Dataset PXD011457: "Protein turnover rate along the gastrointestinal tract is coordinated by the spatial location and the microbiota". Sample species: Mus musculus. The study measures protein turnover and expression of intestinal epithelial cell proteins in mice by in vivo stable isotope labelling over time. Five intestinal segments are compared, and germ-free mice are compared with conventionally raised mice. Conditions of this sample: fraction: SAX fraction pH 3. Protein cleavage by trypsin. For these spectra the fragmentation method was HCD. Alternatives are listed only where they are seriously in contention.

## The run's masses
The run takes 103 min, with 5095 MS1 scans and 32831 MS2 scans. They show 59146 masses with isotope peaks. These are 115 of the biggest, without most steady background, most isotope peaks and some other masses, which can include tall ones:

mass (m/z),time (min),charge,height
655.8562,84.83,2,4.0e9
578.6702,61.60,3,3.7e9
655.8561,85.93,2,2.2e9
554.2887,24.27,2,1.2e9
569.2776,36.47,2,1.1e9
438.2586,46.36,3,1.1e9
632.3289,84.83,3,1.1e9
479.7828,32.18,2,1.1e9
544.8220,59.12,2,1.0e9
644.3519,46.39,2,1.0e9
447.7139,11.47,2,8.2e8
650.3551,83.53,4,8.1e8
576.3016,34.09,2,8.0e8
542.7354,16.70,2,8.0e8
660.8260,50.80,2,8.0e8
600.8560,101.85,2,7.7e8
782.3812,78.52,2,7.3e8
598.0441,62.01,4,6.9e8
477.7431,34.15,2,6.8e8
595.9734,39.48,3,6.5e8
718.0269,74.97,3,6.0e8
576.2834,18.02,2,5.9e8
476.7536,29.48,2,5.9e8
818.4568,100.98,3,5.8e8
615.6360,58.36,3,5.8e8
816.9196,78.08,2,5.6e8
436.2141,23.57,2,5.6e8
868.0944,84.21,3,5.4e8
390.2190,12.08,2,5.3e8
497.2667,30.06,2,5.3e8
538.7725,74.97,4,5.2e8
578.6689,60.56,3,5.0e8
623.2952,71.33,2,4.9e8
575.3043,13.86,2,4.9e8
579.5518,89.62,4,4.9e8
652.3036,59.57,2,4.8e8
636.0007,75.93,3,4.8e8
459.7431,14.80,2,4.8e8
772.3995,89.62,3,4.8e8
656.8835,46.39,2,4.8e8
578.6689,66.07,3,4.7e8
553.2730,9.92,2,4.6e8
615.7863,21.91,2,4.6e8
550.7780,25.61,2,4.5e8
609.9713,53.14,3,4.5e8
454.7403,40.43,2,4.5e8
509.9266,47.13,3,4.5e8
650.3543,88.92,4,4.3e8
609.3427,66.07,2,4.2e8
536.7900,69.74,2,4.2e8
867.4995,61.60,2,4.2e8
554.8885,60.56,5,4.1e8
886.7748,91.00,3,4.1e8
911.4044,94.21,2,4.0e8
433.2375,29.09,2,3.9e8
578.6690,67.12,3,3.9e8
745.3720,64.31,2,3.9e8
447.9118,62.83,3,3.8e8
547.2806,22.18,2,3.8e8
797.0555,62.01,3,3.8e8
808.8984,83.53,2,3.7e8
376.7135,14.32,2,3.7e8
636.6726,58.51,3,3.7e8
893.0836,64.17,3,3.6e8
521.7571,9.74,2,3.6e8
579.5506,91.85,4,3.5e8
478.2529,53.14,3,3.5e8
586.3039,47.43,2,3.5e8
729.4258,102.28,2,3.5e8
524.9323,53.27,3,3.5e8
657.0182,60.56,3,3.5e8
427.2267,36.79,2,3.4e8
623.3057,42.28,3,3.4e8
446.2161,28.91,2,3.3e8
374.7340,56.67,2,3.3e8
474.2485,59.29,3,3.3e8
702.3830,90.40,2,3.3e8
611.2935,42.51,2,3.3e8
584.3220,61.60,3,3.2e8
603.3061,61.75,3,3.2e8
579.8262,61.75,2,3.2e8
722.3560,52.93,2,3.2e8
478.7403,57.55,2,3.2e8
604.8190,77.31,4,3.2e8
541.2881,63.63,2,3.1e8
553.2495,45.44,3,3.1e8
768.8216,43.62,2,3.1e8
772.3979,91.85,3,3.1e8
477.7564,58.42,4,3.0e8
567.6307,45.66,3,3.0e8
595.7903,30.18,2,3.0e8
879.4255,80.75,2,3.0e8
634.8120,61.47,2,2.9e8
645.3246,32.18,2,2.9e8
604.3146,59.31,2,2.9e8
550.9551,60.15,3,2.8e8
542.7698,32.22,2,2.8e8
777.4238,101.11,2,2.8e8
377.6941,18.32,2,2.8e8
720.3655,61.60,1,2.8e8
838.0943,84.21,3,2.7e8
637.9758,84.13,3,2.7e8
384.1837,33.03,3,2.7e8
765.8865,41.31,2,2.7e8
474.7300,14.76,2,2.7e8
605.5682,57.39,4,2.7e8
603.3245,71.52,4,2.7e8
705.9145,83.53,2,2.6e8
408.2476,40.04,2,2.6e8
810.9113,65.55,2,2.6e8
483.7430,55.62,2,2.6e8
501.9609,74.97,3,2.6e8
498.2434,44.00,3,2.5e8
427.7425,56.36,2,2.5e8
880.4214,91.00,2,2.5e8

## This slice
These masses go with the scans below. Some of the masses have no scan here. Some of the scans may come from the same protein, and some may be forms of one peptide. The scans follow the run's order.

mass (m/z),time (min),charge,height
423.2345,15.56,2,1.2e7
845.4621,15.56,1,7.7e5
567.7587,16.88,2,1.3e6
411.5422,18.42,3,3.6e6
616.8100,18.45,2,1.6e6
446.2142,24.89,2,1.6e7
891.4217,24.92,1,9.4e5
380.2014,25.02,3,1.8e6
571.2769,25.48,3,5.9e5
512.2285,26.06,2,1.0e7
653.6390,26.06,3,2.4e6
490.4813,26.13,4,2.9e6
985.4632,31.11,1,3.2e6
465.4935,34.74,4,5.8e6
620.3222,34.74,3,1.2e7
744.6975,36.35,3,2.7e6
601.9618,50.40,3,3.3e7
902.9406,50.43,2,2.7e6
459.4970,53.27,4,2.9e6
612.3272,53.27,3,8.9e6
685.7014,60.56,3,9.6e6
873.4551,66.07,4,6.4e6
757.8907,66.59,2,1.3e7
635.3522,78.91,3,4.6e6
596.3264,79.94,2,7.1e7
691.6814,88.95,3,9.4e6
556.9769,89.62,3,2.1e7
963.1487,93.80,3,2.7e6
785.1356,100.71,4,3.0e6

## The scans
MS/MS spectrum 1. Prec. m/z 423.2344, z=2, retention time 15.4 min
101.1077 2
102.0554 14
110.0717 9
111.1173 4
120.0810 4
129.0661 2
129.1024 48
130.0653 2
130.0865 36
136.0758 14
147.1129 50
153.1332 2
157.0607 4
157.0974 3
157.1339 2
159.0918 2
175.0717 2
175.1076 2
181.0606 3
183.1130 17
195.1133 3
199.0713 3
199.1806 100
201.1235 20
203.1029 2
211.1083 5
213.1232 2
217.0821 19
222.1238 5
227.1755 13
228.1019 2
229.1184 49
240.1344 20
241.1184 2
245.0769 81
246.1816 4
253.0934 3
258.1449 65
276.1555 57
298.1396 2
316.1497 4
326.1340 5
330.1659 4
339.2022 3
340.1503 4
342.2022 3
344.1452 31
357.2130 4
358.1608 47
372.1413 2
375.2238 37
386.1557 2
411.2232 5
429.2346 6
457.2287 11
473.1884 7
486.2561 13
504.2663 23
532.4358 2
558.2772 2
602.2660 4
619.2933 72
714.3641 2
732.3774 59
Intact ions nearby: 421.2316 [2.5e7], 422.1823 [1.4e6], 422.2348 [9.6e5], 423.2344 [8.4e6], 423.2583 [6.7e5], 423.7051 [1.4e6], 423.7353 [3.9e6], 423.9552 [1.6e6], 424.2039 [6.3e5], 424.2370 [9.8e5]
Identified fragments:
101.1077: K immonium
102.0554: E immonium
129.1024: y1-H2O
130.0865: y1-NH3
147.1129: y1
199.1806: a2
201.1235: int(LD-CO)
217.0821: int(DE-CO)
227.1755: b2
229.1184: int(LD)
245.0769: int(DE)
258.1449: y2-H2O
276.1555: y2
326.1340: int(DEV-H2O)
340.1503: int(LDE-H2O)
342.2022: b3
344.1452: int(DEV)
357.2130: y3-H2O
358.1608: int(LDE)
375.2238: y3
457.2287: int(LDEV)
473.1884: int(DEVE)
486.2561: y4-H2O
504.2663: y4
602.2660: y5-NH3
619.2933: y5
714.3641: y6-H2O
732.3774: y6
ID: ILDEVEK 0.99
From: DENN domain-containing protein 2D (Dennd2d, Q91VV4) (or a close relative)

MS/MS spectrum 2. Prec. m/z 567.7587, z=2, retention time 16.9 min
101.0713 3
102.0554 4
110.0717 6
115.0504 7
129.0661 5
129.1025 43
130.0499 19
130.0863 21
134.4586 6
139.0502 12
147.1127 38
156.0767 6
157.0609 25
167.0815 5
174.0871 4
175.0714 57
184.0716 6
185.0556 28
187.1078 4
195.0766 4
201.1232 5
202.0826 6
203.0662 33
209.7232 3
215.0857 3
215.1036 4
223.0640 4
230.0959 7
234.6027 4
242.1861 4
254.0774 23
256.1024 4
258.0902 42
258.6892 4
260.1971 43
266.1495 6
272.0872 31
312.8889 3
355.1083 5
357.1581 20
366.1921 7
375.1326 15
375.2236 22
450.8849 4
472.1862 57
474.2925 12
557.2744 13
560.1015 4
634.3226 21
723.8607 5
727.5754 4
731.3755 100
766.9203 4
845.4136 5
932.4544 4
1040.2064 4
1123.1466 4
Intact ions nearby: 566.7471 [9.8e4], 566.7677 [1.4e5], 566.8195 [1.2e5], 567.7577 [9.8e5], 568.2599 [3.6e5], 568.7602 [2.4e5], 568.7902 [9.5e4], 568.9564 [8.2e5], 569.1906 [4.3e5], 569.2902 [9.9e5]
Identified fragments:
129.1025: y1-H2O
130.0863: y1-NH3
147.1127: y1
174.0871: int(SN-CO)
175.0714: a2
184.0716: int(SN-H2O)
185.0556: b2-H2O
187.1078: int(VD-CO)
202.0826: int(SN)
203.0662: b2
215.1036: int(VD)
230.0959: int(PC[+57.0215]-CO)
242.1861: y2-H2O
258.0902: int(PC[+57.0215])
260.1971: y2
272.0872: b3-H2O
357.1581: int(PC[+57.0215]V)
366.1921: y6^2
375.1326: int(C[+57.0215]VD)
375.2236: y3
472.1862: int(PC[+57.0215]VD)
474.2925: y4
634.3226: y5
731.3755: y6
845.4136: y7
932.4544: y8
ID: DSSNPC[+57.0215]VDLK 0.99
From: Gasdermin-C2 (Gsdmc2, Q2KHK6) (or a close relative)

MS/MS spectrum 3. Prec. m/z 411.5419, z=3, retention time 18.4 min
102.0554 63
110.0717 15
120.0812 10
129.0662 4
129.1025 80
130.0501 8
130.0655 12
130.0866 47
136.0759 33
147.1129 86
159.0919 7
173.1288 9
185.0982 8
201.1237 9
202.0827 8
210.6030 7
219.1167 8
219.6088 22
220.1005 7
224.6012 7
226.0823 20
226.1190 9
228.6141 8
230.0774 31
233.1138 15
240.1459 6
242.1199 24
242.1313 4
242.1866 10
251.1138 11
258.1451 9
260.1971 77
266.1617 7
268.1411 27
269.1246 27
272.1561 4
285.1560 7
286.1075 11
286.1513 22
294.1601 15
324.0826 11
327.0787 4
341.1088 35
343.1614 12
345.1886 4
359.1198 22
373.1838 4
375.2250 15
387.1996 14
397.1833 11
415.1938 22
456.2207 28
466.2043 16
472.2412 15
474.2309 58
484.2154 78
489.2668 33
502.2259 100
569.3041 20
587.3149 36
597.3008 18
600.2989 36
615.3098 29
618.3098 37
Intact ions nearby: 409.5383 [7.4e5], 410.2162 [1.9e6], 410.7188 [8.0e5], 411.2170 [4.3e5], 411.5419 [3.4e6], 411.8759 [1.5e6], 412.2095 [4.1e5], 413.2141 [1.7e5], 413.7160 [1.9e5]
Identified fragments:
102.0554: a1
129.1025: y1-H2O
130.0866: y1-NH3
147.1129: y1
173.1288: int(SL-CO)
201.1237: int(SL)
202.0827: int(ND-CO)
230.0774: int(ND)
242.1866: y2-H2O
260.1971: y2
268.1411: b2-H2O
269.1246: b2-NH3
286.1513: b2
341.1088: int(END-H2O)
343.1614: int(NDL)
359.1198: int(END)
373.1838: int(RES)
375.2250: y3
387.1996: a3
397.1833: b3-H2O
415.1938: b3
472.2412: y4-NH3
474.2309: a4
484.2154: b4-H2O
489.2668: y4
502.2259: b4
587.3149: a5
597.3008: b5-H2O
600.2989: y5-H2O
615.3098: b5
618.3098: y5
ID: ERESLENDLK 0.99
From: Programmed cell death 6-interacting protein (Pdcd6ip, Q9WU78)

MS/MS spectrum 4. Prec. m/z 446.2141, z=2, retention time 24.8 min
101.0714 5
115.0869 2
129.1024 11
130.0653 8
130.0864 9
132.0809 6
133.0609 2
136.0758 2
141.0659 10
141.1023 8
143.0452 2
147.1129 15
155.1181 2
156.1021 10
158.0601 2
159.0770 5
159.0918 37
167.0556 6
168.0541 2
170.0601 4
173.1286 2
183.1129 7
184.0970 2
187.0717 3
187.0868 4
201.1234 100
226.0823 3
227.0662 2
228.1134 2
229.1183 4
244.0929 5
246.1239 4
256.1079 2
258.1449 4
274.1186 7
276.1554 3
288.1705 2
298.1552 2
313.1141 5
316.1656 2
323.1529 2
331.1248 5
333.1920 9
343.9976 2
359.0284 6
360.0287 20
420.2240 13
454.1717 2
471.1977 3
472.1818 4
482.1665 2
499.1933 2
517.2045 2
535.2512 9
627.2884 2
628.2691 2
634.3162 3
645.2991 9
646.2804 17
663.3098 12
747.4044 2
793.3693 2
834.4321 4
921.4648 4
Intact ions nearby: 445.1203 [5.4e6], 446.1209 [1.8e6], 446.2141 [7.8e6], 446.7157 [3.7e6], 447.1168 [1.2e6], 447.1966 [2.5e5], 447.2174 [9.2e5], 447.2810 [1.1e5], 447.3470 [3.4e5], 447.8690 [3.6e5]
Identified fragments:
101.0714: Q immonium
129.1024: y1-H2O
130.0864: y1-NH3
147.1129: y1
159.0918: W immonium
201.1234: a2
229.1183: b2
244.0929: int(QD)
246.1239: int(SW-CO)
256.1079: int(SW-H2O)
274.1186: int(SW)
313.1141: int(QDS-H2O)
316.1656: y2-NH3
323.1529: y5-H2O^2
331.1248: int(QDS)
333.1920: y2
420.2240: y3
517.2045: int(QDSW)
535.2512: y4
645.2991: y5-H2O
646.2804: y5-NH3
663.3098: y5
ID: DIQDSWK 0.99
From: Alpha-N-acetylgalactosaminidase (Naga, Q9QWR8)

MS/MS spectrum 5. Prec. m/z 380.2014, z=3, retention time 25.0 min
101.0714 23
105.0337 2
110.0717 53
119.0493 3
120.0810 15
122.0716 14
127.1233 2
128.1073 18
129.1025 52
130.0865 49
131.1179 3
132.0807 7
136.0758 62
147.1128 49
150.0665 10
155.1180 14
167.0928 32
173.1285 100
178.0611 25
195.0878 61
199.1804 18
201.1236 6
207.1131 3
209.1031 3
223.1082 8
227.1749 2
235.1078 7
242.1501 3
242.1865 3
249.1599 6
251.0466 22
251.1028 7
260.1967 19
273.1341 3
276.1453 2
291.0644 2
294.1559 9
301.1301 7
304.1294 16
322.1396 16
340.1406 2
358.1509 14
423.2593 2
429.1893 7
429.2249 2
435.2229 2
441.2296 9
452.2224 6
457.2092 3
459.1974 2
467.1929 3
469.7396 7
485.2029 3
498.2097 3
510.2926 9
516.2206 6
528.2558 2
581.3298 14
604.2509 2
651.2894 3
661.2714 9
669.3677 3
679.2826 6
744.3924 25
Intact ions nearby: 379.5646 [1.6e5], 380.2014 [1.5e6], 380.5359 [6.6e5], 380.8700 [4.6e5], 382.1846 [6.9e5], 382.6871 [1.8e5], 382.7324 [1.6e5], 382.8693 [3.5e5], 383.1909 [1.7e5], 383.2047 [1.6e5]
Identified fragments:
110.0717: H immonium
129.1025: y1-H2O
130.0865: y1-NH3
136.0758: Y immonium
147.1128: y1
167.0928: int(GH-CO)
173.1285: a2
195.0878: int(GH)
201.1236: b2
207.1131: int(YA-CO)
223.1082: int(SY-CO)
235.1078: int(YA)
242.1865: y2-H2O
251.1028: int(SY)
260.1967: y2
273.1341: int(HY-CO)
294.1559: int(VGH)
301.1301: int(HY)
304.1294: int(YAS-H2O)
322.1396: int(YAS)
358.1509: int(GHY)
423.2593: y3
429.1893: int(GHYA)
435.2229: int(ASYI)
441.2296: y7^2
459.1974: int(HYAS)
469.7396: y8^2
485.2029: int(YASY)
510.2926: y4
581.3298: y5
744.3924: y6
ID: TVGHYASYIK 0.99
From: DENN domain-containing protein 2D (Dennd2d, Q91VV4)

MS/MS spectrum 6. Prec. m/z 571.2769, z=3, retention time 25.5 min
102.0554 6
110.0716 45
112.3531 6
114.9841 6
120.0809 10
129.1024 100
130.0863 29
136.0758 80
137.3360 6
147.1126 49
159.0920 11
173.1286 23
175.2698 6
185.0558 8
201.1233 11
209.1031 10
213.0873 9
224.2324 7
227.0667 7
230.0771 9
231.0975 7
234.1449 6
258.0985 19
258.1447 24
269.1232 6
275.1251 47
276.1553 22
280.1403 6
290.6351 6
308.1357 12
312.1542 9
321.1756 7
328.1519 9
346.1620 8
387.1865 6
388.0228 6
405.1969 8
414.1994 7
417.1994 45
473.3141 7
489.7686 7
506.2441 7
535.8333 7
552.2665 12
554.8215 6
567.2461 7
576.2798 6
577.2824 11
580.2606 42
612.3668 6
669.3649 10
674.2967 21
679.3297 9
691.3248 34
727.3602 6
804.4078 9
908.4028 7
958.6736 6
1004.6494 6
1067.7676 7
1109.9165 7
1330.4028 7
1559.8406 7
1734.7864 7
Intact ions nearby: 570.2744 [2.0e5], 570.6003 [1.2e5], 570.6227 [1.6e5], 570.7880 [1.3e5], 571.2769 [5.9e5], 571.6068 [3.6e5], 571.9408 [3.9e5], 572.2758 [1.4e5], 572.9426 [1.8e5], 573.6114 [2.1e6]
Identified fragments: no assignments
ID: unidentified

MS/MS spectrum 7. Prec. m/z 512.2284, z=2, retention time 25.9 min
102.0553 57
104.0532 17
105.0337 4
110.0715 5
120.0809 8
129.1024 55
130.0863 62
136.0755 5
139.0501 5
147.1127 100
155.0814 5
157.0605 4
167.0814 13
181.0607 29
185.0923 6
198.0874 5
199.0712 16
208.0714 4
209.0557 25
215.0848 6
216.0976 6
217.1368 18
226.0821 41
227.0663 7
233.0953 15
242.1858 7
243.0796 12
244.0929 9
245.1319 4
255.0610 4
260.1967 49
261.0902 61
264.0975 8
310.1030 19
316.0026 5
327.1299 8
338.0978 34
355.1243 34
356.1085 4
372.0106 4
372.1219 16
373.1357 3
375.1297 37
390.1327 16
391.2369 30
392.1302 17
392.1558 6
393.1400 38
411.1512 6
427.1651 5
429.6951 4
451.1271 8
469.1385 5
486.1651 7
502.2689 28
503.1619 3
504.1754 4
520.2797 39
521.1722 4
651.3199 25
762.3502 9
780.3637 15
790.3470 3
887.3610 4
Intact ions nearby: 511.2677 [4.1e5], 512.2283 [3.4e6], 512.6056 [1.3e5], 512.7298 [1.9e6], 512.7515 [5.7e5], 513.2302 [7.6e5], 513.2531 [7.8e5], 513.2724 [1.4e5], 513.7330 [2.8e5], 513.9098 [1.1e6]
Identified fragments:
102.0553: a1
104.0532: M immonium
129.1024: y1-H2O
130.0863: y1-NH3
147.1127: y1
216.0976: a2
217.1368: int(MI-CO)
226.0821: b2-H2O
227.0663: b2-NH3
233.0953: int(EM-CO)
242.1858: y2-H2O
243.0796: int(EM-H2O)
244.0929: b2
245.1319: int(MI)
260.1967: y2
261.0902: int(EM)
355.1243: b3-H2O
356.1085: b3-NH3
372.1219: int(EME-H2O)
373.1357: b3
390.1327: int(EME)
391.2369: y3
392.1302: int(MEM)
486.1651: b4-H2O
502.2689: y4-H2O
504.1754: b4
520.2797: y4
521.1722: int(EMEM)
651.3199: y5
762.3502: y6-H2O
780.3637: y6
ID: ENEMEMIK 0.99
From: Cholinesterase (Bche, Q03311)

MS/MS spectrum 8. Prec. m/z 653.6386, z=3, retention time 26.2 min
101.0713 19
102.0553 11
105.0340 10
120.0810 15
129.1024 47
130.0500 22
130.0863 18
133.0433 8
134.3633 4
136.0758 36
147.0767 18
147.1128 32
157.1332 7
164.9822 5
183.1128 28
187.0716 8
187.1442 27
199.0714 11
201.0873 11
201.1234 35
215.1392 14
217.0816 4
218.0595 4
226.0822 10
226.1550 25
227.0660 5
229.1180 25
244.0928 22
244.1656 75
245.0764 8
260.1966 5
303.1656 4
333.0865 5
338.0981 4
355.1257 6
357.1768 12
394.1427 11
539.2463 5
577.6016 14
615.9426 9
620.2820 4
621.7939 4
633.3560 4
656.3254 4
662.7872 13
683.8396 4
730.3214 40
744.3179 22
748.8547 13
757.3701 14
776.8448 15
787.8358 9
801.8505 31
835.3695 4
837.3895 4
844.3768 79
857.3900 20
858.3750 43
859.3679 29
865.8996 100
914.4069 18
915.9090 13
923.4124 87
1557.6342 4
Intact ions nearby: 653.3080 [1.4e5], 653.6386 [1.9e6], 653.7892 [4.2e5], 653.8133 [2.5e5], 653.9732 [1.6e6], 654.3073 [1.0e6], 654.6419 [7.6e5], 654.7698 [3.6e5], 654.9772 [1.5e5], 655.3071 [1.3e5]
Identified fragments:
102.0553: E immonium
120.0810: F immonium
129.1024: y1-H2O
130.0863: y1-NH3
133.0433: C(cam) immonium
136.0758: Y immonium
147.1128: y1
187.0716: int(EG)
201.0873: int(AE)
201.1234: a2
218.0595: int(GC[+57.0215])
226.1550: y2-H2O
229.1180: b2
244.1656: y2
333.0865: int(DGC[+57.0215])
577.6016: y15^3
615.9426: y16^3
683.8396: y12^2
748.8547: y13-NH3^2
757.3701: y13^2
776.8448: b14^2
837.3895: y14^2
857.3900: y15-NH3^2
858.3750: b15^2
865.8996: y15^2
914.4069: y16-H2O^2
923.4124: y16^2
ID: LDGC[+57.0215]FSSSRERAEGYPK 0.99
From: Alpha-N-acetylgalactosaminidase (Naga, Q9QWR8)

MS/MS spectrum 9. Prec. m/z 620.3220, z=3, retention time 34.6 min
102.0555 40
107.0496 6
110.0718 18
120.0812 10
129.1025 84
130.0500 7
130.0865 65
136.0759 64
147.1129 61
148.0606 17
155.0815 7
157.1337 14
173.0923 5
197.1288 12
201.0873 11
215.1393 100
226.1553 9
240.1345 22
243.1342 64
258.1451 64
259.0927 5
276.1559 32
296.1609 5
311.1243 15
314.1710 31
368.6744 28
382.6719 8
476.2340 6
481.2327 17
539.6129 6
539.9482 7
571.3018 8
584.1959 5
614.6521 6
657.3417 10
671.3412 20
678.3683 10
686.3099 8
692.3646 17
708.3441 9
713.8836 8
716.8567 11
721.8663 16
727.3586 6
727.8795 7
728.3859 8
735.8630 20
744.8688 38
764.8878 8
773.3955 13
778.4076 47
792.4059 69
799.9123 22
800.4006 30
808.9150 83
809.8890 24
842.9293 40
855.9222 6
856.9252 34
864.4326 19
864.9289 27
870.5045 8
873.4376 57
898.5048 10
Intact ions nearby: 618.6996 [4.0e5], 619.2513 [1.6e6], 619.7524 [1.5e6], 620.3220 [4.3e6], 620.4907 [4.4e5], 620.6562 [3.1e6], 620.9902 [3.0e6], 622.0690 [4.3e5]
Identified fragments:
102.0555: E immonium
129.1025: y1-H2O
130.0865: y1-NH3
147.1129: y1
173.0923: int(EA-CO)
201.0873: int(EA)
215.1393: a2
243.1342: b2
258.1451: y2-H2O
259.0927: int(EE)
276.1559: y2
296.1609: b3-H2O
314.1710: b3
476.2340: y4
481.2327: y8^2
539.6129: y14^3
539.9482: y14^3 M+1
614.6521: prec-NH3^3
692.3646: b12^2
708.3441: y12-NH3^2
716.8567: y12^2
727.8795: b13^2
728.3859: b13^2 M+1
764.8878: y13-NH3^2
773.3955: y13^2
792.4059: b14^2
799.9123: y14-H2O^2
800.4006: y14-NH3^2
808.9150: y14^2
856.9252: b15^2
864.4326: y15-H2O^2
864.9289: y15-NH3^2
870.5045: a8
873.4376: y15^2
898.5048: b8
ID: LEALSVREAREEAEEK 0.99
From: Ran-specific GTPase-activating protein (Ranbp1, P34022)

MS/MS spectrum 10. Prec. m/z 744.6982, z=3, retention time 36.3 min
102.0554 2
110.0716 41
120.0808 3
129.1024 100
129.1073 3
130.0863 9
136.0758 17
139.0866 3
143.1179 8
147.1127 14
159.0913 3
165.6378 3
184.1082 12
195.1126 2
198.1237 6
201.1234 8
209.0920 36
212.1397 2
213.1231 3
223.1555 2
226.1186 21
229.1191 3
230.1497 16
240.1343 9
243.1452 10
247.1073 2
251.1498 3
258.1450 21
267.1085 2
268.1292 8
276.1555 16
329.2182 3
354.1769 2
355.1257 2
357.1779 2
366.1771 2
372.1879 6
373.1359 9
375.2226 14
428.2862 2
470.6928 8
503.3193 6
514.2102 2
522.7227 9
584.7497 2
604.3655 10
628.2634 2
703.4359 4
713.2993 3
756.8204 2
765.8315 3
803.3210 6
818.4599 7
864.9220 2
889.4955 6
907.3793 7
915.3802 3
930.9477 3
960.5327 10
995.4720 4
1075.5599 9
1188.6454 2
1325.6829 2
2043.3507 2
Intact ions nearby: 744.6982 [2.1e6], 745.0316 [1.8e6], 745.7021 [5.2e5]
Identified fragments:
102.0554: E immonium
110.0716: H immonium
129.1024: y1-H2O
130.0863: y1-NH3
136.0758: Y immonium
147.1127: y1
201.1234: int(VT)
212.1397: int(TK-H2O)
223.1555: int(HL-CO)
226.1186: b2-NH3
229.1191: int(LD)
230.1497: int(TK)
243.1452: b2
251.1498: int(HL)
258.1450: y2-H2O
267.1085: int(EH)
276.1555: y2
329.2182: int(VTK)
354.1769: b3-H2O
355.1257: int(EDQ-H2O)
357.1779: int(AADV)
366.1771: int(HLD)
372.1879: b3
373.1359: int(EDQ)
375.2226: y3
428.2862: int(VTKV)
503.3193: y4
514.2102: b8-NH3^2
522.7227: b8^2
604.3655: y5
628.2634: b10-NH3^2
703.4359: y6
756.8204: b13-NH3^2
818.4599: y7
864.9220: y15-NH3^2
889.4955: y8
907.3793: b7
930.9477: y16^2
960.5327: y9
995.4720: y17^2
1075.5599: y10
1188.6454: y11
ID: NKEDQYEHLDAADVTKVEK 0.99
From: Heat shock 70 kDa protein 4 (Hspa4, Q61316)

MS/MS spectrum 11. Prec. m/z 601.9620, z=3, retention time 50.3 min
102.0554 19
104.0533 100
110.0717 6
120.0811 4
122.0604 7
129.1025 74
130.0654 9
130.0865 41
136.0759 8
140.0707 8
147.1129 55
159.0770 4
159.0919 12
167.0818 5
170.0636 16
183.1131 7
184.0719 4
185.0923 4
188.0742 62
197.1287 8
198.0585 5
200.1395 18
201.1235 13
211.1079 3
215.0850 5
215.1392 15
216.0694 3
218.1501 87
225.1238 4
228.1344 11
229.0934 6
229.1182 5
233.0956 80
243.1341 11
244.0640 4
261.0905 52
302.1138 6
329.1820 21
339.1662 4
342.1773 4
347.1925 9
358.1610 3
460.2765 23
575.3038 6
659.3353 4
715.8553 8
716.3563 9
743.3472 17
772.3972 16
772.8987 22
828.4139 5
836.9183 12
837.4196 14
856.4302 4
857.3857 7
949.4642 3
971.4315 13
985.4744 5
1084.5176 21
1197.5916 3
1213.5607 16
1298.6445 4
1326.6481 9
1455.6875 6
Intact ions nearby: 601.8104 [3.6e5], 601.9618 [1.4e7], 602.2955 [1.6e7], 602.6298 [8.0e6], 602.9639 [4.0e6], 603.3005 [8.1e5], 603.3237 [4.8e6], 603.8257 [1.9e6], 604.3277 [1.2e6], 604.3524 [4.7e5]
Identified fragments:
102.0554: E immonium
104.0533: M immonium
129.1025: y1-H2O
130.0865: y1-NH3
147.1129: y1
159.0919: W immonium
200.1395: y2-H2O
201.1235: y2-NH3
215.1392: int(EL-CO)
218.1501: y2
225.1238: int(EL-H2O)
228.1344: int(LN)
229.0934: int(NN)
229.1182: int(DL)
233.0956: a2
243.1341: int(EL)
261.0905: b2
302.1138: int(WD)
329.1820: y3-H2O
342.1773: int(LNN)
347.1925: y3
358.1610: int(DLE)
460.2765: y4
575.3038: y5
715.8553: y12^2
716.3563: y12^2 M+1
743.3472: int(PRSTWD)
772.3972: y13^2
772.8987: y13^2 M+1
836.9183: y14^2
837.4196: y14^2 M+1
949.4642: y8
1298.6445: y11-H2O
ID: MELNNPRSTWDLEAK 0.99
From: Gasdermin-C2 (Gsdmc2, Q2KHK6) (or a close relative)

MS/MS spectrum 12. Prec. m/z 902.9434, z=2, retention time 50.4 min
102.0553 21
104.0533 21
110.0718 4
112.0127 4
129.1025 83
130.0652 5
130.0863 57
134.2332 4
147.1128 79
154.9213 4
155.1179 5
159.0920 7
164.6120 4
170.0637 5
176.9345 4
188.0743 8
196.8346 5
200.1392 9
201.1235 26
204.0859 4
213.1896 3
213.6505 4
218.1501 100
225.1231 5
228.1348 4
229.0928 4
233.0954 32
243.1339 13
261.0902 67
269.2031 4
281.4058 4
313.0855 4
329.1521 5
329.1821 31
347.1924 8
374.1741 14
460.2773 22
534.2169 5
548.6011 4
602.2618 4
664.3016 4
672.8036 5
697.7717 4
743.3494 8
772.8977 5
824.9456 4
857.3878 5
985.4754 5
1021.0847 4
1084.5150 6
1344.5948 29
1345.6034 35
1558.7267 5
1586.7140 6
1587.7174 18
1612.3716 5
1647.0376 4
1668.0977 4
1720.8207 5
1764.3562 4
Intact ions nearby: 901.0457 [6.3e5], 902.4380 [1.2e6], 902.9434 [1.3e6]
Identified fragments:
102.0553: E immonium
104.0533: M immonium
129.1025: y1-H2O
130.0863: y1-NH3
147.1128: y1
159.0920: W immonium
200.1392: y2-H2O
201.1235: y2-NH3
218.1501: y2
225.1231: int(EL-H2O)
228.1348: int(LN)
229.0928: int(NN)
233.0954: a2
243.1339: int(EL)
261.0902: b2
329.1821: y3-H2O
347.1924: y3
374.1741: b3
460.2773: y4
602.2618: b5
672.8036: b11^2
743.3494: int(PRSTWD)
1344.5948: b11
1345.6034: b11 M+1
1558.7267: a13
1586.7140: b13
1587.7174: b13 M+1
ID: MELNNPRSTWDLEAK isolated at M+1 0.99
From: Gasdermin-C2 (Gsdmc2, Q2KHK6) (or a close relative)

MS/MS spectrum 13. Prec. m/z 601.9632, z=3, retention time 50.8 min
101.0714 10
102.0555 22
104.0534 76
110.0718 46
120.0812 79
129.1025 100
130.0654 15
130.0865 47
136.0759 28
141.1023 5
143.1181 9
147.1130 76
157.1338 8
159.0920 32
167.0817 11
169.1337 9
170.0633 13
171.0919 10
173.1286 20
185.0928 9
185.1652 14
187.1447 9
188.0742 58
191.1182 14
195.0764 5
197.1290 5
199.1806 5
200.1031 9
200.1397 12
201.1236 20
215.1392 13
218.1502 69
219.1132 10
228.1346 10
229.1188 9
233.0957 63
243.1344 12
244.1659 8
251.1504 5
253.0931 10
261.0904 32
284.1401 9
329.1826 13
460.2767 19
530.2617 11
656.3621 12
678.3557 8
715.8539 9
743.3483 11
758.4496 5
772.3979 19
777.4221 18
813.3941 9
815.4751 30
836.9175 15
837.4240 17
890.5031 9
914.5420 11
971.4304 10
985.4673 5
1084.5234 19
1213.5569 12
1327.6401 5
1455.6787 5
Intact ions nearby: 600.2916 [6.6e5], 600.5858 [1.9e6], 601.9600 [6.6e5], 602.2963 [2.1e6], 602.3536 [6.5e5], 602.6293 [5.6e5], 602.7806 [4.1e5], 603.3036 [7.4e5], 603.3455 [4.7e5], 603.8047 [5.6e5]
The same precursor as scan 11. Shared peaks include that scan's b2, y1, y2, y4, y12^2, y13^2 and y14^2.
Identified fragments:
102.0555: E immonium
104.0534: M immonium
129.1025: y1-H2O
130.0865: y1-NH3
147.1130: y1
159.0920: W immonium
200.1397: y2-H2O
201.1236: y2-NH3
218.1502: y2
233.0957: a2
261.0904: b2
329.1826: y3-H2O
460.2767: y4
715.8539: y12^2
743.3483: int(PRSTWD)
772.3979: y13^2
836.9175: y14^2
837.4240: y14^2 M+1
ID: MELNNPRSTWDLEAK 0.90
From: Gasdermin-C2 (Gsdmc2, Q2KHK6) (or a close relative)

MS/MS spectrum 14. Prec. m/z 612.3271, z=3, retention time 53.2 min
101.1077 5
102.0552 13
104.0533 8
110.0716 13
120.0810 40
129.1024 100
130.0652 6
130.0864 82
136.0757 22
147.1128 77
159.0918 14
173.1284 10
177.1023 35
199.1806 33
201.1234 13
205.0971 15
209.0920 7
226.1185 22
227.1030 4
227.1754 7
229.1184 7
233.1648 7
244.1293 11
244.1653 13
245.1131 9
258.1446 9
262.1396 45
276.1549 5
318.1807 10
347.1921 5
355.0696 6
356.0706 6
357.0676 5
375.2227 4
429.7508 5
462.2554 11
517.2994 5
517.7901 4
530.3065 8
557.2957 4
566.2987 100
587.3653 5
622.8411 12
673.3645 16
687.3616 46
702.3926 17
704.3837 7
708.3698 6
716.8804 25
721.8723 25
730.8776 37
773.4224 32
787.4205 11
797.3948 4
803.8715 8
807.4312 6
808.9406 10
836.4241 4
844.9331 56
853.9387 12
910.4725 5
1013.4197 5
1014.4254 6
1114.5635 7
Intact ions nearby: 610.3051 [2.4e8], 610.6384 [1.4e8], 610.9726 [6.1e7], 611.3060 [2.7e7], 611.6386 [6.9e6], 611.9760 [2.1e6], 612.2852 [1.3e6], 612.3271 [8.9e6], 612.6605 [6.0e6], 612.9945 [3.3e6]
Identified fragments:
101.1077: K immonium
102.0552: E immonium
120.0810: F immonium
129.1024: y1-H2O
130.0864: y1-NH3
147.1128: y1
173.1284: int(SL-CO)
177.1023: a2
199.1806: int(LL-CO)
201.1234: int(SL)
205.0971: b2
227.1754: int(LL)
229.1184: int(DL)
244.1293: y2-H2O
245.1131: y2-NH3
262.1396: y2
318.1807: b3
375.2227: y3
429.7508: b7^2
462.2554: y4
557.2957: b10-H2O^2
566.2987: b10^2
587.3653: b5
622.8411: b11^2
687.3616: b12^2
702.3926: b6
704.3837: y6
721.8723: b13-H2O^2
730.8776: b13^2
787.4205: b14^2
807.4312: y14-NH3^2
836.4241: b15-NH3^2
844.9331: b15^2
1114.5635: b10-NH3
ID: GFLLRDRGTDLESLDK 0.99
From: ATP-dependent zinc metalloprotease YME1L1 (Yme1l1, O88967)

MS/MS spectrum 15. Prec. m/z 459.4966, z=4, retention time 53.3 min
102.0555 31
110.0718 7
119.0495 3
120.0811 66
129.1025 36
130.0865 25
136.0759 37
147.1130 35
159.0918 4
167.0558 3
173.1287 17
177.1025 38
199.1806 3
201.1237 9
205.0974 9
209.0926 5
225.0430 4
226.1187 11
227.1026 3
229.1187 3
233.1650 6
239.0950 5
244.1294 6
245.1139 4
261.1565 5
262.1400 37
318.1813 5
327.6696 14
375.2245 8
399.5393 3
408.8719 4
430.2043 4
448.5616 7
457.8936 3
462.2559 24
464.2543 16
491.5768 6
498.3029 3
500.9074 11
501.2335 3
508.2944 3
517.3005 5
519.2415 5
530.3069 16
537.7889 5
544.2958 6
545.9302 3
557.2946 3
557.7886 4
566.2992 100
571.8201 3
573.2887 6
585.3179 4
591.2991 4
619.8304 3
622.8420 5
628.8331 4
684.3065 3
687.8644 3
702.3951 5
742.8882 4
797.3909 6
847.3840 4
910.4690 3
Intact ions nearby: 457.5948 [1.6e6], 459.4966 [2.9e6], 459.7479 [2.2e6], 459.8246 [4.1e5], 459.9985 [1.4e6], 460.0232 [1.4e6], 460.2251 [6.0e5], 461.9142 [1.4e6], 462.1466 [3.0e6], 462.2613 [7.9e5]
Same neutral mass as scan 14, at another charge and at about the same time. Recurring here: scan 14's b3, b6, b10^2, b11^2, y1, y2, y3 and y4.
Identified fragments:
102.0555: E immonium
120.0811: F immonium
129.1025: y1-H2O
130.0865: y1-NH3
147.1130: y1
173.1287: int(SL-CO)
177.1025: a2
201.1237: int(SL)
205.0974: b2
229.1187: int(DL)
244.1294: y2-H2O
245.1139: y2-NH3
262.1400: y2
318.1813: b3
375.2245: y3
430.2043: int(DRGT)
462.2559: y4
498.3029: int(LLRD)
544.2958: y14^3
557.2946: b10-H2O^2
557.7886: b10-NH3^2
566.2992: b10^2
573.2887: y5-H2O
591.2991: y5
622.8420: b11^2
702.3951: b6
ID: GFLLRDRGTDLESLDK 0.99
From: ATP-dependent zinc metalloprotease YME1L1 (Yme1l1, O88967)

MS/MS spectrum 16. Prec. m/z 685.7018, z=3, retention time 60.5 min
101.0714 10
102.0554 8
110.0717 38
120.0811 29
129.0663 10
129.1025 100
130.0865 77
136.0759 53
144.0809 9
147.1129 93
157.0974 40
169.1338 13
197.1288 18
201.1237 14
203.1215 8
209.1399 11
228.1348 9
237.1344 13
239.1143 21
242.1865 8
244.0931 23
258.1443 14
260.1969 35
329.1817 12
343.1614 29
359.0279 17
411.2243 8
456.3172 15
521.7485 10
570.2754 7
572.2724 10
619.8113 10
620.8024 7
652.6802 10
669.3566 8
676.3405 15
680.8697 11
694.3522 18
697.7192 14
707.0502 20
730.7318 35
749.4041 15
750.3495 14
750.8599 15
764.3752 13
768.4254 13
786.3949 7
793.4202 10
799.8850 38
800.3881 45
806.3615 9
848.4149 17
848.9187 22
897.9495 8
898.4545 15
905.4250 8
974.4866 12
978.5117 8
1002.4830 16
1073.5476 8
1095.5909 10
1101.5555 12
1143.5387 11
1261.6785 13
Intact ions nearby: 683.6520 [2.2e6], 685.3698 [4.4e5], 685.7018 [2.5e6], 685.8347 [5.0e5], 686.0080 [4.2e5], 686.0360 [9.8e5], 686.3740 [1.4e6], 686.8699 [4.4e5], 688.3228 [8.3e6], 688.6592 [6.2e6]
Identified fragments:
101.0714: int(GA-CO)
102.0554: E immonium
110.0717: H immonium
120.0811: F immonium
129.0663: int(GA)
129.1025: a2
130.0865: y1-NH3
147.1129: y1
157.0974: b2
169.1338: int(PV-CO)
197.1288: int(PV)
209.1399: int(HV-CO)
228.1348: b3
237.1344: int(HV)
239.1143: int(TH)
242.1865: y2-H2O
244.0931: int(GAD)
260.1969: y2
343.1614: b4
456.3172: y4
676.3405: b7-H2O
680.8697: y12^2
694.3522: b7
749.4041: y13^2
764.3752: b14^2
793.4202: b8
799.8850: b15^2
800.3881: b15^2 M+1
848.4149: b16^2
848.9187: b16^2 M+1
897.9495: b17^2
898.4545: b17^2 M+1
1261.6785: y11
ID: VGADLTHVFC[+57.0215]AREAAPVIK isolated at M+1 0.99
From: ATP-dependent (S)-NAD(P)H-hydrate dehydratase (Naxd, Q9CZ42)

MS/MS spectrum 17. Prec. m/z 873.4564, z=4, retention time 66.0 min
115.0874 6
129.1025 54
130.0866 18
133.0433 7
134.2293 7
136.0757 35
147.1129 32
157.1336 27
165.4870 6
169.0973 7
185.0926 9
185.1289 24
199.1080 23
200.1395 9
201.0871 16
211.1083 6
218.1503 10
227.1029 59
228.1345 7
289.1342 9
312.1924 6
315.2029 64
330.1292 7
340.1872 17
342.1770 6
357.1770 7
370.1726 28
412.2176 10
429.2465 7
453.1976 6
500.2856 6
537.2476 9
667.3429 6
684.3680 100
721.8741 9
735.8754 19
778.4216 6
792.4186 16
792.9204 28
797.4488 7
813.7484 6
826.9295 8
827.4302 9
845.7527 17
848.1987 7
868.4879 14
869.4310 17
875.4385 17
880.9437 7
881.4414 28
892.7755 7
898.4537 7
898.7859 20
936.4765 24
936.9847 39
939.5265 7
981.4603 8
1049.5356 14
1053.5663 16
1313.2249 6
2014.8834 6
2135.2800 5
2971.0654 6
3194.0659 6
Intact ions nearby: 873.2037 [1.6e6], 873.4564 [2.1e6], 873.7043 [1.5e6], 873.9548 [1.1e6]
Identified fragments:
129.1025: y1-H2O
130.0866: y1-NH3
133.0433: C(cam) immonium
136.0757: Y immonium
147.1129: y1
200.1395: y2-H2O
218.1503: y2
315.2029: y3
340.1872: int(PEL)
357.1770: int(ELN)
370.1726: int(PSAN)
412.2176: y4-NH3
429.2465: y4
453.1976: int(PEPE)
500.2856: y5
667.3429: y7-NH3
684.3680: y7
735.8754: b12^2
792.4186: b13^2
792.9204: b13^2 M+1
797.4488: y8
868.4879: y9
898.4537: b23^3
898.7859: b23^3 M+1
936.4765: b15^2
936.9847: b15^2 M+1
939.5265: y10
1049.5356: b17^2
1053.5663: y11
ID: ERYQSHRDTIALLC[+57.0215]KPEPELNAAIPSANPAK isolated at M+1 0.90
From: Programmed cell death 6-interacting protein (Pdcd6ip, Q9WU78)

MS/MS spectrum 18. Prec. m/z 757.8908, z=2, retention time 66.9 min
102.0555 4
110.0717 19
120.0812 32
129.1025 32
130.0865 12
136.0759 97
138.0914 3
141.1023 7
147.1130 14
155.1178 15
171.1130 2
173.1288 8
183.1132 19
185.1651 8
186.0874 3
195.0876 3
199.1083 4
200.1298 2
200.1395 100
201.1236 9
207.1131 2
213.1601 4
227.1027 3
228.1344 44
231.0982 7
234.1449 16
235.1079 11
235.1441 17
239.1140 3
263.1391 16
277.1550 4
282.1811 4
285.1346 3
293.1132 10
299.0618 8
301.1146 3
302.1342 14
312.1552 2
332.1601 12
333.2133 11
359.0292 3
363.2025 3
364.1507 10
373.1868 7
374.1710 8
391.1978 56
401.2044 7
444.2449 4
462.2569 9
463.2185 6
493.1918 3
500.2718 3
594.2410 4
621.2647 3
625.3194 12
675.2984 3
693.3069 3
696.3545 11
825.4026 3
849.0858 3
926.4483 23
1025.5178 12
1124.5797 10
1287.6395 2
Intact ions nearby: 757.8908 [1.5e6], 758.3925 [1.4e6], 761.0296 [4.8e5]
Identified fragments:
102.0555: E immonium
129.1025: y1-H2O
130.0865: y1-NH3
136.0759: Y immonium
147.1130: y1
173.1288: int(VT-CO)
183.1132: int(VT-H2O)
200.1395: a2
201.1236: int(VT)
207.1131: int(AY-CO)
228.1344: b2
231.0982: int(TE)
234.1449: y2
235.1079: int(AY)
235.1441: int(YV-CO)
263.1391: int(YV)
277.1550: int(LY)
293.1132: int(YE)
302.1342: int(TEA)
333.2133: y3
363.2025: a3
364.1507: int(EAY)
373.1868: b3-H2O
374.1710: b3-NH3
391.1978: b3
401.2044: int(VTEA)
444.2449: y4-H2O
462.2569: y4
463.2185: int(AYEV)
493.1918: int(EAYE)
625.3194: y5
696.3545: y6
825.4026: y7
926.4483: y8
1025.5178: y9
1124.5797: y10
1287.6395: y11
ID: NLYVVTEAYEVSK 0.99
From: Gasdermin-C2 (Gsdmc2, Q2KHK6) (or a close relative)

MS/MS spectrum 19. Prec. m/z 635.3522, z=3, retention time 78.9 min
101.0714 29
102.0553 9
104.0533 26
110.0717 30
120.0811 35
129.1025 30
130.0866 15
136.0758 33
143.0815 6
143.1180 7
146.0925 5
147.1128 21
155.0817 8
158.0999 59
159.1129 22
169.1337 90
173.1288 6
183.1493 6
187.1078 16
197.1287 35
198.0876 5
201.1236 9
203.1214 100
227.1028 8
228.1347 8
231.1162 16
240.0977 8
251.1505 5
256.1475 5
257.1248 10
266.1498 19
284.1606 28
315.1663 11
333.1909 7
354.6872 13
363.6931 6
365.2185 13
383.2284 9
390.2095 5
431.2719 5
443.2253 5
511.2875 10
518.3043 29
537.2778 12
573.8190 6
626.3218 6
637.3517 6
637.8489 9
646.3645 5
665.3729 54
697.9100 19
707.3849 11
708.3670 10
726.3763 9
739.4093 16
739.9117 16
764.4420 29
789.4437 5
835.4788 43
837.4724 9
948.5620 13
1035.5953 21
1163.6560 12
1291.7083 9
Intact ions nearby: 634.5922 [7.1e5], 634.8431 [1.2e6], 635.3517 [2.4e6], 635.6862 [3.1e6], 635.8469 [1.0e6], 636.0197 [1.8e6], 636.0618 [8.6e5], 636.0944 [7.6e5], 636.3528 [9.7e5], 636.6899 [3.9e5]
Identified fragments:
101.0714: Q immonium
104.0533: M immonium
120.0811: F immonium
129.1025: y1-H2O
130.0866: y1-NH3
147.1128: y1
159.1129: int(VS-CO)
169.1337: int(VP-CO)
173.1288: int(SL-CO)
187.1078: int(VS)
197.1287: int(VP)
201.1236: int(SL)
203.1214: a2
228.1347: int(VQ)
231.1162: b2
257.1248: int(QQ)
266.1498: int(PVS-H2O)
284.1606: int(PVS)
315.1663: int(SVQ)
333.1909: y5^2
383.2284: int(VPVS)
431.2719: y3
443.2253: int(SVQQ)
511.2875: int(PVSVQ)
518.3043: y4
573.8190: y10-NH3^2
637.3517: y11-H2O^2
637.8489: y11-NH3^2
646.3645: y11^2
665.3729: y5
739.4093: y13^2
739.9117: y13^2 M+1
764.4420: y6
835.4788: y7
837.4724: y15^2
948.5620: y8
1035.5953: y9
1163.6560: y10
1291.7083: y11
ID: MVPVSVQQSLAVFSQRK 0.99
From: Programmed cell death 6-interacting protein (Pdcd6ip, Q9WU78)

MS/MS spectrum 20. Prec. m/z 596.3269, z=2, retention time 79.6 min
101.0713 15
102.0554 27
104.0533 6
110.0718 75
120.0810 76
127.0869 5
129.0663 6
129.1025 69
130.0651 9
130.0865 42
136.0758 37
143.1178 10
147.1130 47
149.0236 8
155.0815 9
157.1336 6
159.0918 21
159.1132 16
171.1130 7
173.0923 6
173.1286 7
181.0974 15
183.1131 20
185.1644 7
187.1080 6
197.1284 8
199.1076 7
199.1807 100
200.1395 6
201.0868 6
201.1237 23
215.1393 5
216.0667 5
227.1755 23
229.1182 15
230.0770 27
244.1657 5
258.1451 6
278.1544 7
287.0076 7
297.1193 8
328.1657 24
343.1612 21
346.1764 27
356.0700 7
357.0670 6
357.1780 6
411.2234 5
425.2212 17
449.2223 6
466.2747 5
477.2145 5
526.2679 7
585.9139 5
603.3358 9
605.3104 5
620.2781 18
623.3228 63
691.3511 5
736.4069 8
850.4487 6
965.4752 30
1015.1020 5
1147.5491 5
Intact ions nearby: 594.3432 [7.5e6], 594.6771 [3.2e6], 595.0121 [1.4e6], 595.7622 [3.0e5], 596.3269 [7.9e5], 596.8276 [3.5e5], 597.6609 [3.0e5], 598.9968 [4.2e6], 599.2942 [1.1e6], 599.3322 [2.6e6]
Identified fragments:
104.0533: M immonium
120.0810: F immonium
129.1025: y1-H2O
130.0865: y1-NH3
147.1130: y1
199.1807: a2
227.1755: b2
278.1544: y2
328.1657: int(PTF-H2O)
343.1612: int(LDN)
346.1764: int(PTF)
425.2212: y3
477.2145: int(PTFM)
526.2679: y4
605.3104: y5-H2O
623.3228: y5
736.4069: y6
850.4487: y7
965.4752: y8
ID: LLDNLPTFMK 0.99
From: Gasdermin-C2 (Gsdmc2, Q2KHK6)

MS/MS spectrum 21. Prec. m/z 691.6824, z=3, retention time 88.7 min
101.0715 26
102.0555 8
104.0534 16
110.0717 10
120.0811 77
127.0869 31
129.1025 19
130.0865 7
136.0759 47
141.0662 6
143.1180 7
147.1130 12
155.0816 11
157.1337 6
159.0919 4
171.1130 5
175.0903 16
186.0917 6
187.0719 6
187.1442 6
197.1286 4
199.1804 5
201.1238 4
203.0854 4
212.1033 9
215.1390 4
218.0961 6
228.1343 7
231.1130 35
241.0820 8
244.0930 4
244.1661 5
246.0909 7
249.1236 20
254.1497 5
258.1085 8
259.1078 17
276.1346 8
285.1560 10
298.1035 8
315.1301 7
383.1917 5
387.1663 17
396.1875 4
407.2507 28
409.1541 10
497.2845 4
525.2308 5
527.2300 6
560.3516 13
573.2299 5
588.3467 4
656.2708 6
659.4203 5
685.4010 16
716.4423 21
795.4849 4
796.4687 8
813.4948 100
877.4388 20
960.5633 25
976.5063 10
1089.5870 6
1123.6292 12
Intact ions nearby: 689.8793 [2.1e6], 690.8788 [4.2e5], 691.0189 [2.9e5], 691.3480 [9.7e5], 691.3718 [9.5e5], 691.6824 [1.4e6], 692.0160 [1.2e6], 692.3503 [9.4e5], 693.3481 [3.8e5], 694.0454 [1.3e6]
Identified fragments:
101.0715: Q immonium
102.0555: a1
104.0534: M immonium
120.0811: F immonium
127.0869: int(PG-CO)
129.1025: y1-H2O
130.0865: y1-NH3
136.0759: Y immonium
143.1180: int(GL-CO)
147.1130: y1
155.0816: int(PG)
171.1130: int(GL)
187.0719: int(EG)
218.0961: int(NM-CO)
228.1343: int(LN)
246.0909: int(NM)
249.1236: a2
254.1497: int(PGV)
258.1085: int(QE)
259.1078: b2-H2O
276.1346: int(FQ)
285.1560: int(GLN)
315.1301: int(QEG)
387.1663: b3-H2O
407.2507: y8^2
409.1541: int(NMY)
497.2845: int(PGVSR)
560.3516: y5
573.2299: b5-H2O
659.4203: y6
716.4423: y7
795.4849: y8-H2O
796.4687: y8-NH3
813.4948: y8
960.5633: y9
1123.6292: y10
ID: EFQEGLNMYFPGVSRLGK isolated at M+1 0.90
From: Cholinesterase (Bche, Q03311)

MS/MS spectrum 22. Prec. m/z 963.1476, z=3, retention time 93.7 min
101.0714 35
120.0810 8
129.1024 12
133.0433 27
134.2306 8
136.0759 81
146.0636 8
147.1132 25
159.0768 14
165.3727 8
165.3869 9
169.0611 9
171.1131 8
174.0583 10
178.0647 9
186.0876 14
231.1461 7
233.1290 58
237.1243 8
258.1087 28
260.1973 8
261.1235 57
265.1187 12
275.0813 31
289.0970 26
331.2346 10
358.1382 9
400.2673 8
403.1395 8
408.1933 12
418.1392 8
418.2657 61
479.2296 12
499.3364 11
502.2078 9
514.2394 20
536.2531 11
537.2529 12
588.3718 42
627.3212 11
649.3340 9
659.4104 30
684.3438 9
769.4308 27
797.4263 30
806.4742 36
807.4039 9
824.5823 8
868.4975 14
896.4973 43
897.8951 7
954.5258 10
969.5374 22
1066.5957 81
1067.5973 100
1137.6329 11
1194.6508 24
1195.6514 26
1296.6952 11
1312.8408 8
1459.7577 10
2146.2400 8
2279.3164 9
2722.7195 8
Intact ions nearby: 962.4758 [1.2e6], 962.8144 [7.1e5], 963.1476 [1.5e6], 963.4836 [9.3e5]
Identified fragments:
101.0714: Q immonium
120.0810: F immonium
129.1024: y1-H2O
133.0433: C(cam) immonium
136.0759: Y immonium
147.1132: y1
159.0768: int(TG)
169.0611: b2-NH3
171.1131: int(IG)
186.0876: b2
233.1290: int(PY-CO)
237.1243: int(YT-CO)
258.1087: int(QE)
260.1973: y2
261.1235: int(PY)
265.1187: int(YT)
275.0813: int(GGC[+57.0215])
289.0970: int(C[+57.0215]Q)
331.2346: y3
358.1382: b4
403.1395: int(GGC[+57.0215]Q)
408.1933: int(PYF)
418.1392: int(C[+57.0215]QE)
418.2657: y4
479.2296: int(APYF)
514.2394: b5
536.2531: int(PYFAG)
537.2529: int(PYFAG) M+1
588.3718: y6
627.3212: b6
649.3340: int(PYFAGI)
659.4104: y7
684.3438: b7
769.4308: a8
797.4263: b8
806.4742: y8
868.4975: a9
896.4973: b9
969.5374: y9
1066.5957: y10
1067.5973: y10 M+1
1137.6329: y11
1194.6508: y12
1195.6514: y12 M+1
ID: GQDGRIGIVGGC[+57.0215]QEYTGAPYFAGISALK isolated at M+2 0.98
From: ATP-dependent (S)-NAD(P)H-hydrate dehydratase (Naxd, Q9CZ42)

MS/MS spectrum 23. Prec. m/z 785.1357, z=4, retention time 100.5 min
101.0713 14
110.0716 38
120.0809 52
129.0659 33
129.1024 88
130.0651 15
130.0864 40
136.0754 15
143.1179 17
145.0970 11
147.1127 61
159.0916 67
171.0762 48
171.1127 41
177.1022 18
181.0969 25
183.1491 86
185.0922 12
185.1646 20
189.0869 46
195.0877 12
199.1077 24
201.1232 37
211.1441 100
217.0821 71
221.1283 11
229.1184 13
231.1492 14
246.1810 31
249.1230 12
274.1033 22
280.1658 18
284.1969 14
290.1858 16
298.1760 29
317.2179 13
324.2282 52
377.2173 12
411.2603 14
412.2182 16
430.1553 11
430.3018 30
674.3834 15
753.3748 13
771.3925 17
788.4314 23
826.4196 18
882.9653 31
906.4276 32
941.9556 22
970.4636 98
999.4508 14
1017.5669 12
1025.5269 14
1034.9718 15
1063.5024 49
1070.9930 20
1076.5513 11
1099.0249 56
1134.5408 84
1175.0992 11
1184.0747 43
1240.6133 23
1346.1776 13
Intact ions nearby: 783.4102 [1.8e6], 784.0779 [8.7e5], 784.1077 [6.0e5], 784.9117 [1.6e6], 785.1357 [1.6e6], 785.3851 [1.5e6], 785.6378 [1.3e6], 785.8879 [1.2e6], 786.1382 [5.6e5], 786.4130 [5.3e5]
Identified fragments:
101.0713: Q immonium
120.0809: F immonium
129.0659: int(GA)
129.1024: y1-H2O
130.0864: y1-NH3
143.1179: int(VA-CO)
147.1127: y1
159.0916: W immonium
171.1127: int(VA)
183.1491: int(PL-CO)
185.0922: int(SP)
189.0869: a2
211.1441: int(PL)
217.0821: b2
274.1033: b3
280.1658: int(SPL-H2O)
284.1969: int(LVA)
298.1760: int(SPL)
324.2282: int(PLL)
411.2603: int(SPLL)
430.1553: b5-H2O
753.3748: b8-H2O
771.3925: b8
826.4196: y13^2
906.4276: y14^2
941.9556: y15^2
970.4636: y16^2
1063.5024: y17^2
1099.0249: y18^2
1134.5408: y19^2
1184.0747: y20^2
1240.6133: y21^2
ID: TN[+0.9840]GSSPLLVAAWGAC[+57.0215]TLTREC[+57.0215]NRQAFQK 0.85; or anything else 0.15
From: ATP-dependent (S)-NAD(P)H-hydrate dehydratase (Naxd, Q9CZ42)

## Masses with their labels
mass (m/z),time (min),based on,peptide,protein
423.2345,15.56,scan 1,ILDEVEK,Dennd2d (or a close relative)
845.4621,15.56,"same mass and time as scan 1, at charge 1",ILDEVEK,Dennd2d (or a close relative)
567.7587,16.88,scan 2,DSSNPC[+57.0215]VDLK,Gsdmc2 (or a close relative)
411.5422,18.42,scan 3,ERESLENDLK,Pdcd6ip
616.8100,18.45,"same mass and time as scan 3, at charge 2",ERESLENDLK,Pdcd6ip
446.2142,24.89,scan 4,DIQDSWK,Naga
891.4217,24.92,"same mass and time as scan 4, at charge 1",DIQDSWK,Naga
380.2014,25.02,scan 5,TVGHYASYIK,Dennd2d
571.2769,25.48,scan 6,unlabelled,-
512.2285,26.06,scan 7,ENEMEMIK,Bche
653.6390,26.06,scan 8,LDGC[+57.0215]FSSSRERAEGYPK,Naga
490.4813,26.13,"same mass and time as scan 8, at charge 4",LDGC[+57.0215]FSSSRERAEGYPK,Naga
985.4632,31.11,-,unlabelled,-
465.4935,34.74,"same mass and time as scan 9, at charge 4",LEALSVREAREEAEEK,Ranbp1
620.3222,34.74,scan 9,LEALSVREAREEAEEK,Ranbp1
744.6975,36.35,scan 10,NKEDQYEHLDAADVTKVEK,Hspa4
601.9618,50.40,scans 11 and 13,MELNNPRSTWDLEAK,Gsdmc2 (or a close relative)
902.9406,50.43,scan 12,MELNNPRSTWDLEAK isolated at M+1,Gsdmc2 (or a close relative)
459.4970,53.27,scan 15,GFLLRDRGTDLESLDK,Yme1l1
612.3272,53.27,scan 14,GFLLRDRGTDLESLDK,Yme1l1
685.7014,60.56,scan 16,VGADLTHVFC[+57.0215]AREAAPVIK isolated at M+1,Naxd
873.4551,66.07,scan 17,ERYQSHRDTIALLC[+57.0215]KPEPELNAAIPSANPAK isolated at M+1,Pdcd6ip
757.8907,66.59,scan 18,NLYVVTEAYEVSK,Gsdmc2 (or a close relative)
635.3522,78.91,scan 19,MVPVSVQQSLAVFSQRK,Pdcd6ip
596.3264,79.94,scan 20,LLDNLPTFMK,Gsdmc2
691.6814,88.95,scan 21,EFQEGLNMYFPGVSRLGK isolated at M+1,Bche
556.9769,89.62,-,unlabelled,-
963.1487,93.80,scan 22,GQDGRIGIVGGC[+57.0215]QEYTGAPYFAGISALK isolated at M+2,Naxd
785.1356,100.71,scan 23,TN[+0.9840]GSSPLLVAAWGAC[+57.0215]TLTREC[+57.0215]NRQAFQK,Naxd

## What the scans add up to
- Scans 1 and 5: 2 peptides of DENN domain-containing protein 2D (Dennd2d, Q91VV4). These scans cover residues 169-175 and 386-395 of its 469 residues. 1 of the peptides could also come from a close relative.
- Scans 2, 11, 12, 13, 18 and 20: 4 peptides of Gasdermin-C2 (Gsdmc2, Q2KHK6). These scans cover residues 131-140, 148-160, 343-352 and 434-448 of its 480 residues. 3 of the peptides could also come from a close relative.
- Scans 3, 17 and 19: 3 peptides of Programmed cell death 6-interacting protein (Pdcd6ip, Q9WU78). These scans cover residues 358-374, 511-541 and 565-574 of its 869 residues.
- Scans 4 and 8: 2 peptides of Alpha-N-acetylgalactosaminidase (Naga, Q9QWR8). These scans cover residues 155-171 and 217-223 of its 415 residues.
- Scans 7 and 21: 2 peptides of Cholinesterase (Bche, Q03311). These scans cover residues 284-291 and 378-395 of its 603 residues.
- Scans 16, 22 and 23: 3 peptides of ATP-dependent (S)-NAD(P)H-hydrate dehydratase (Naxd, Q9CZ42). These scans cover residues 67-113 and 292-319 of its 343 residues.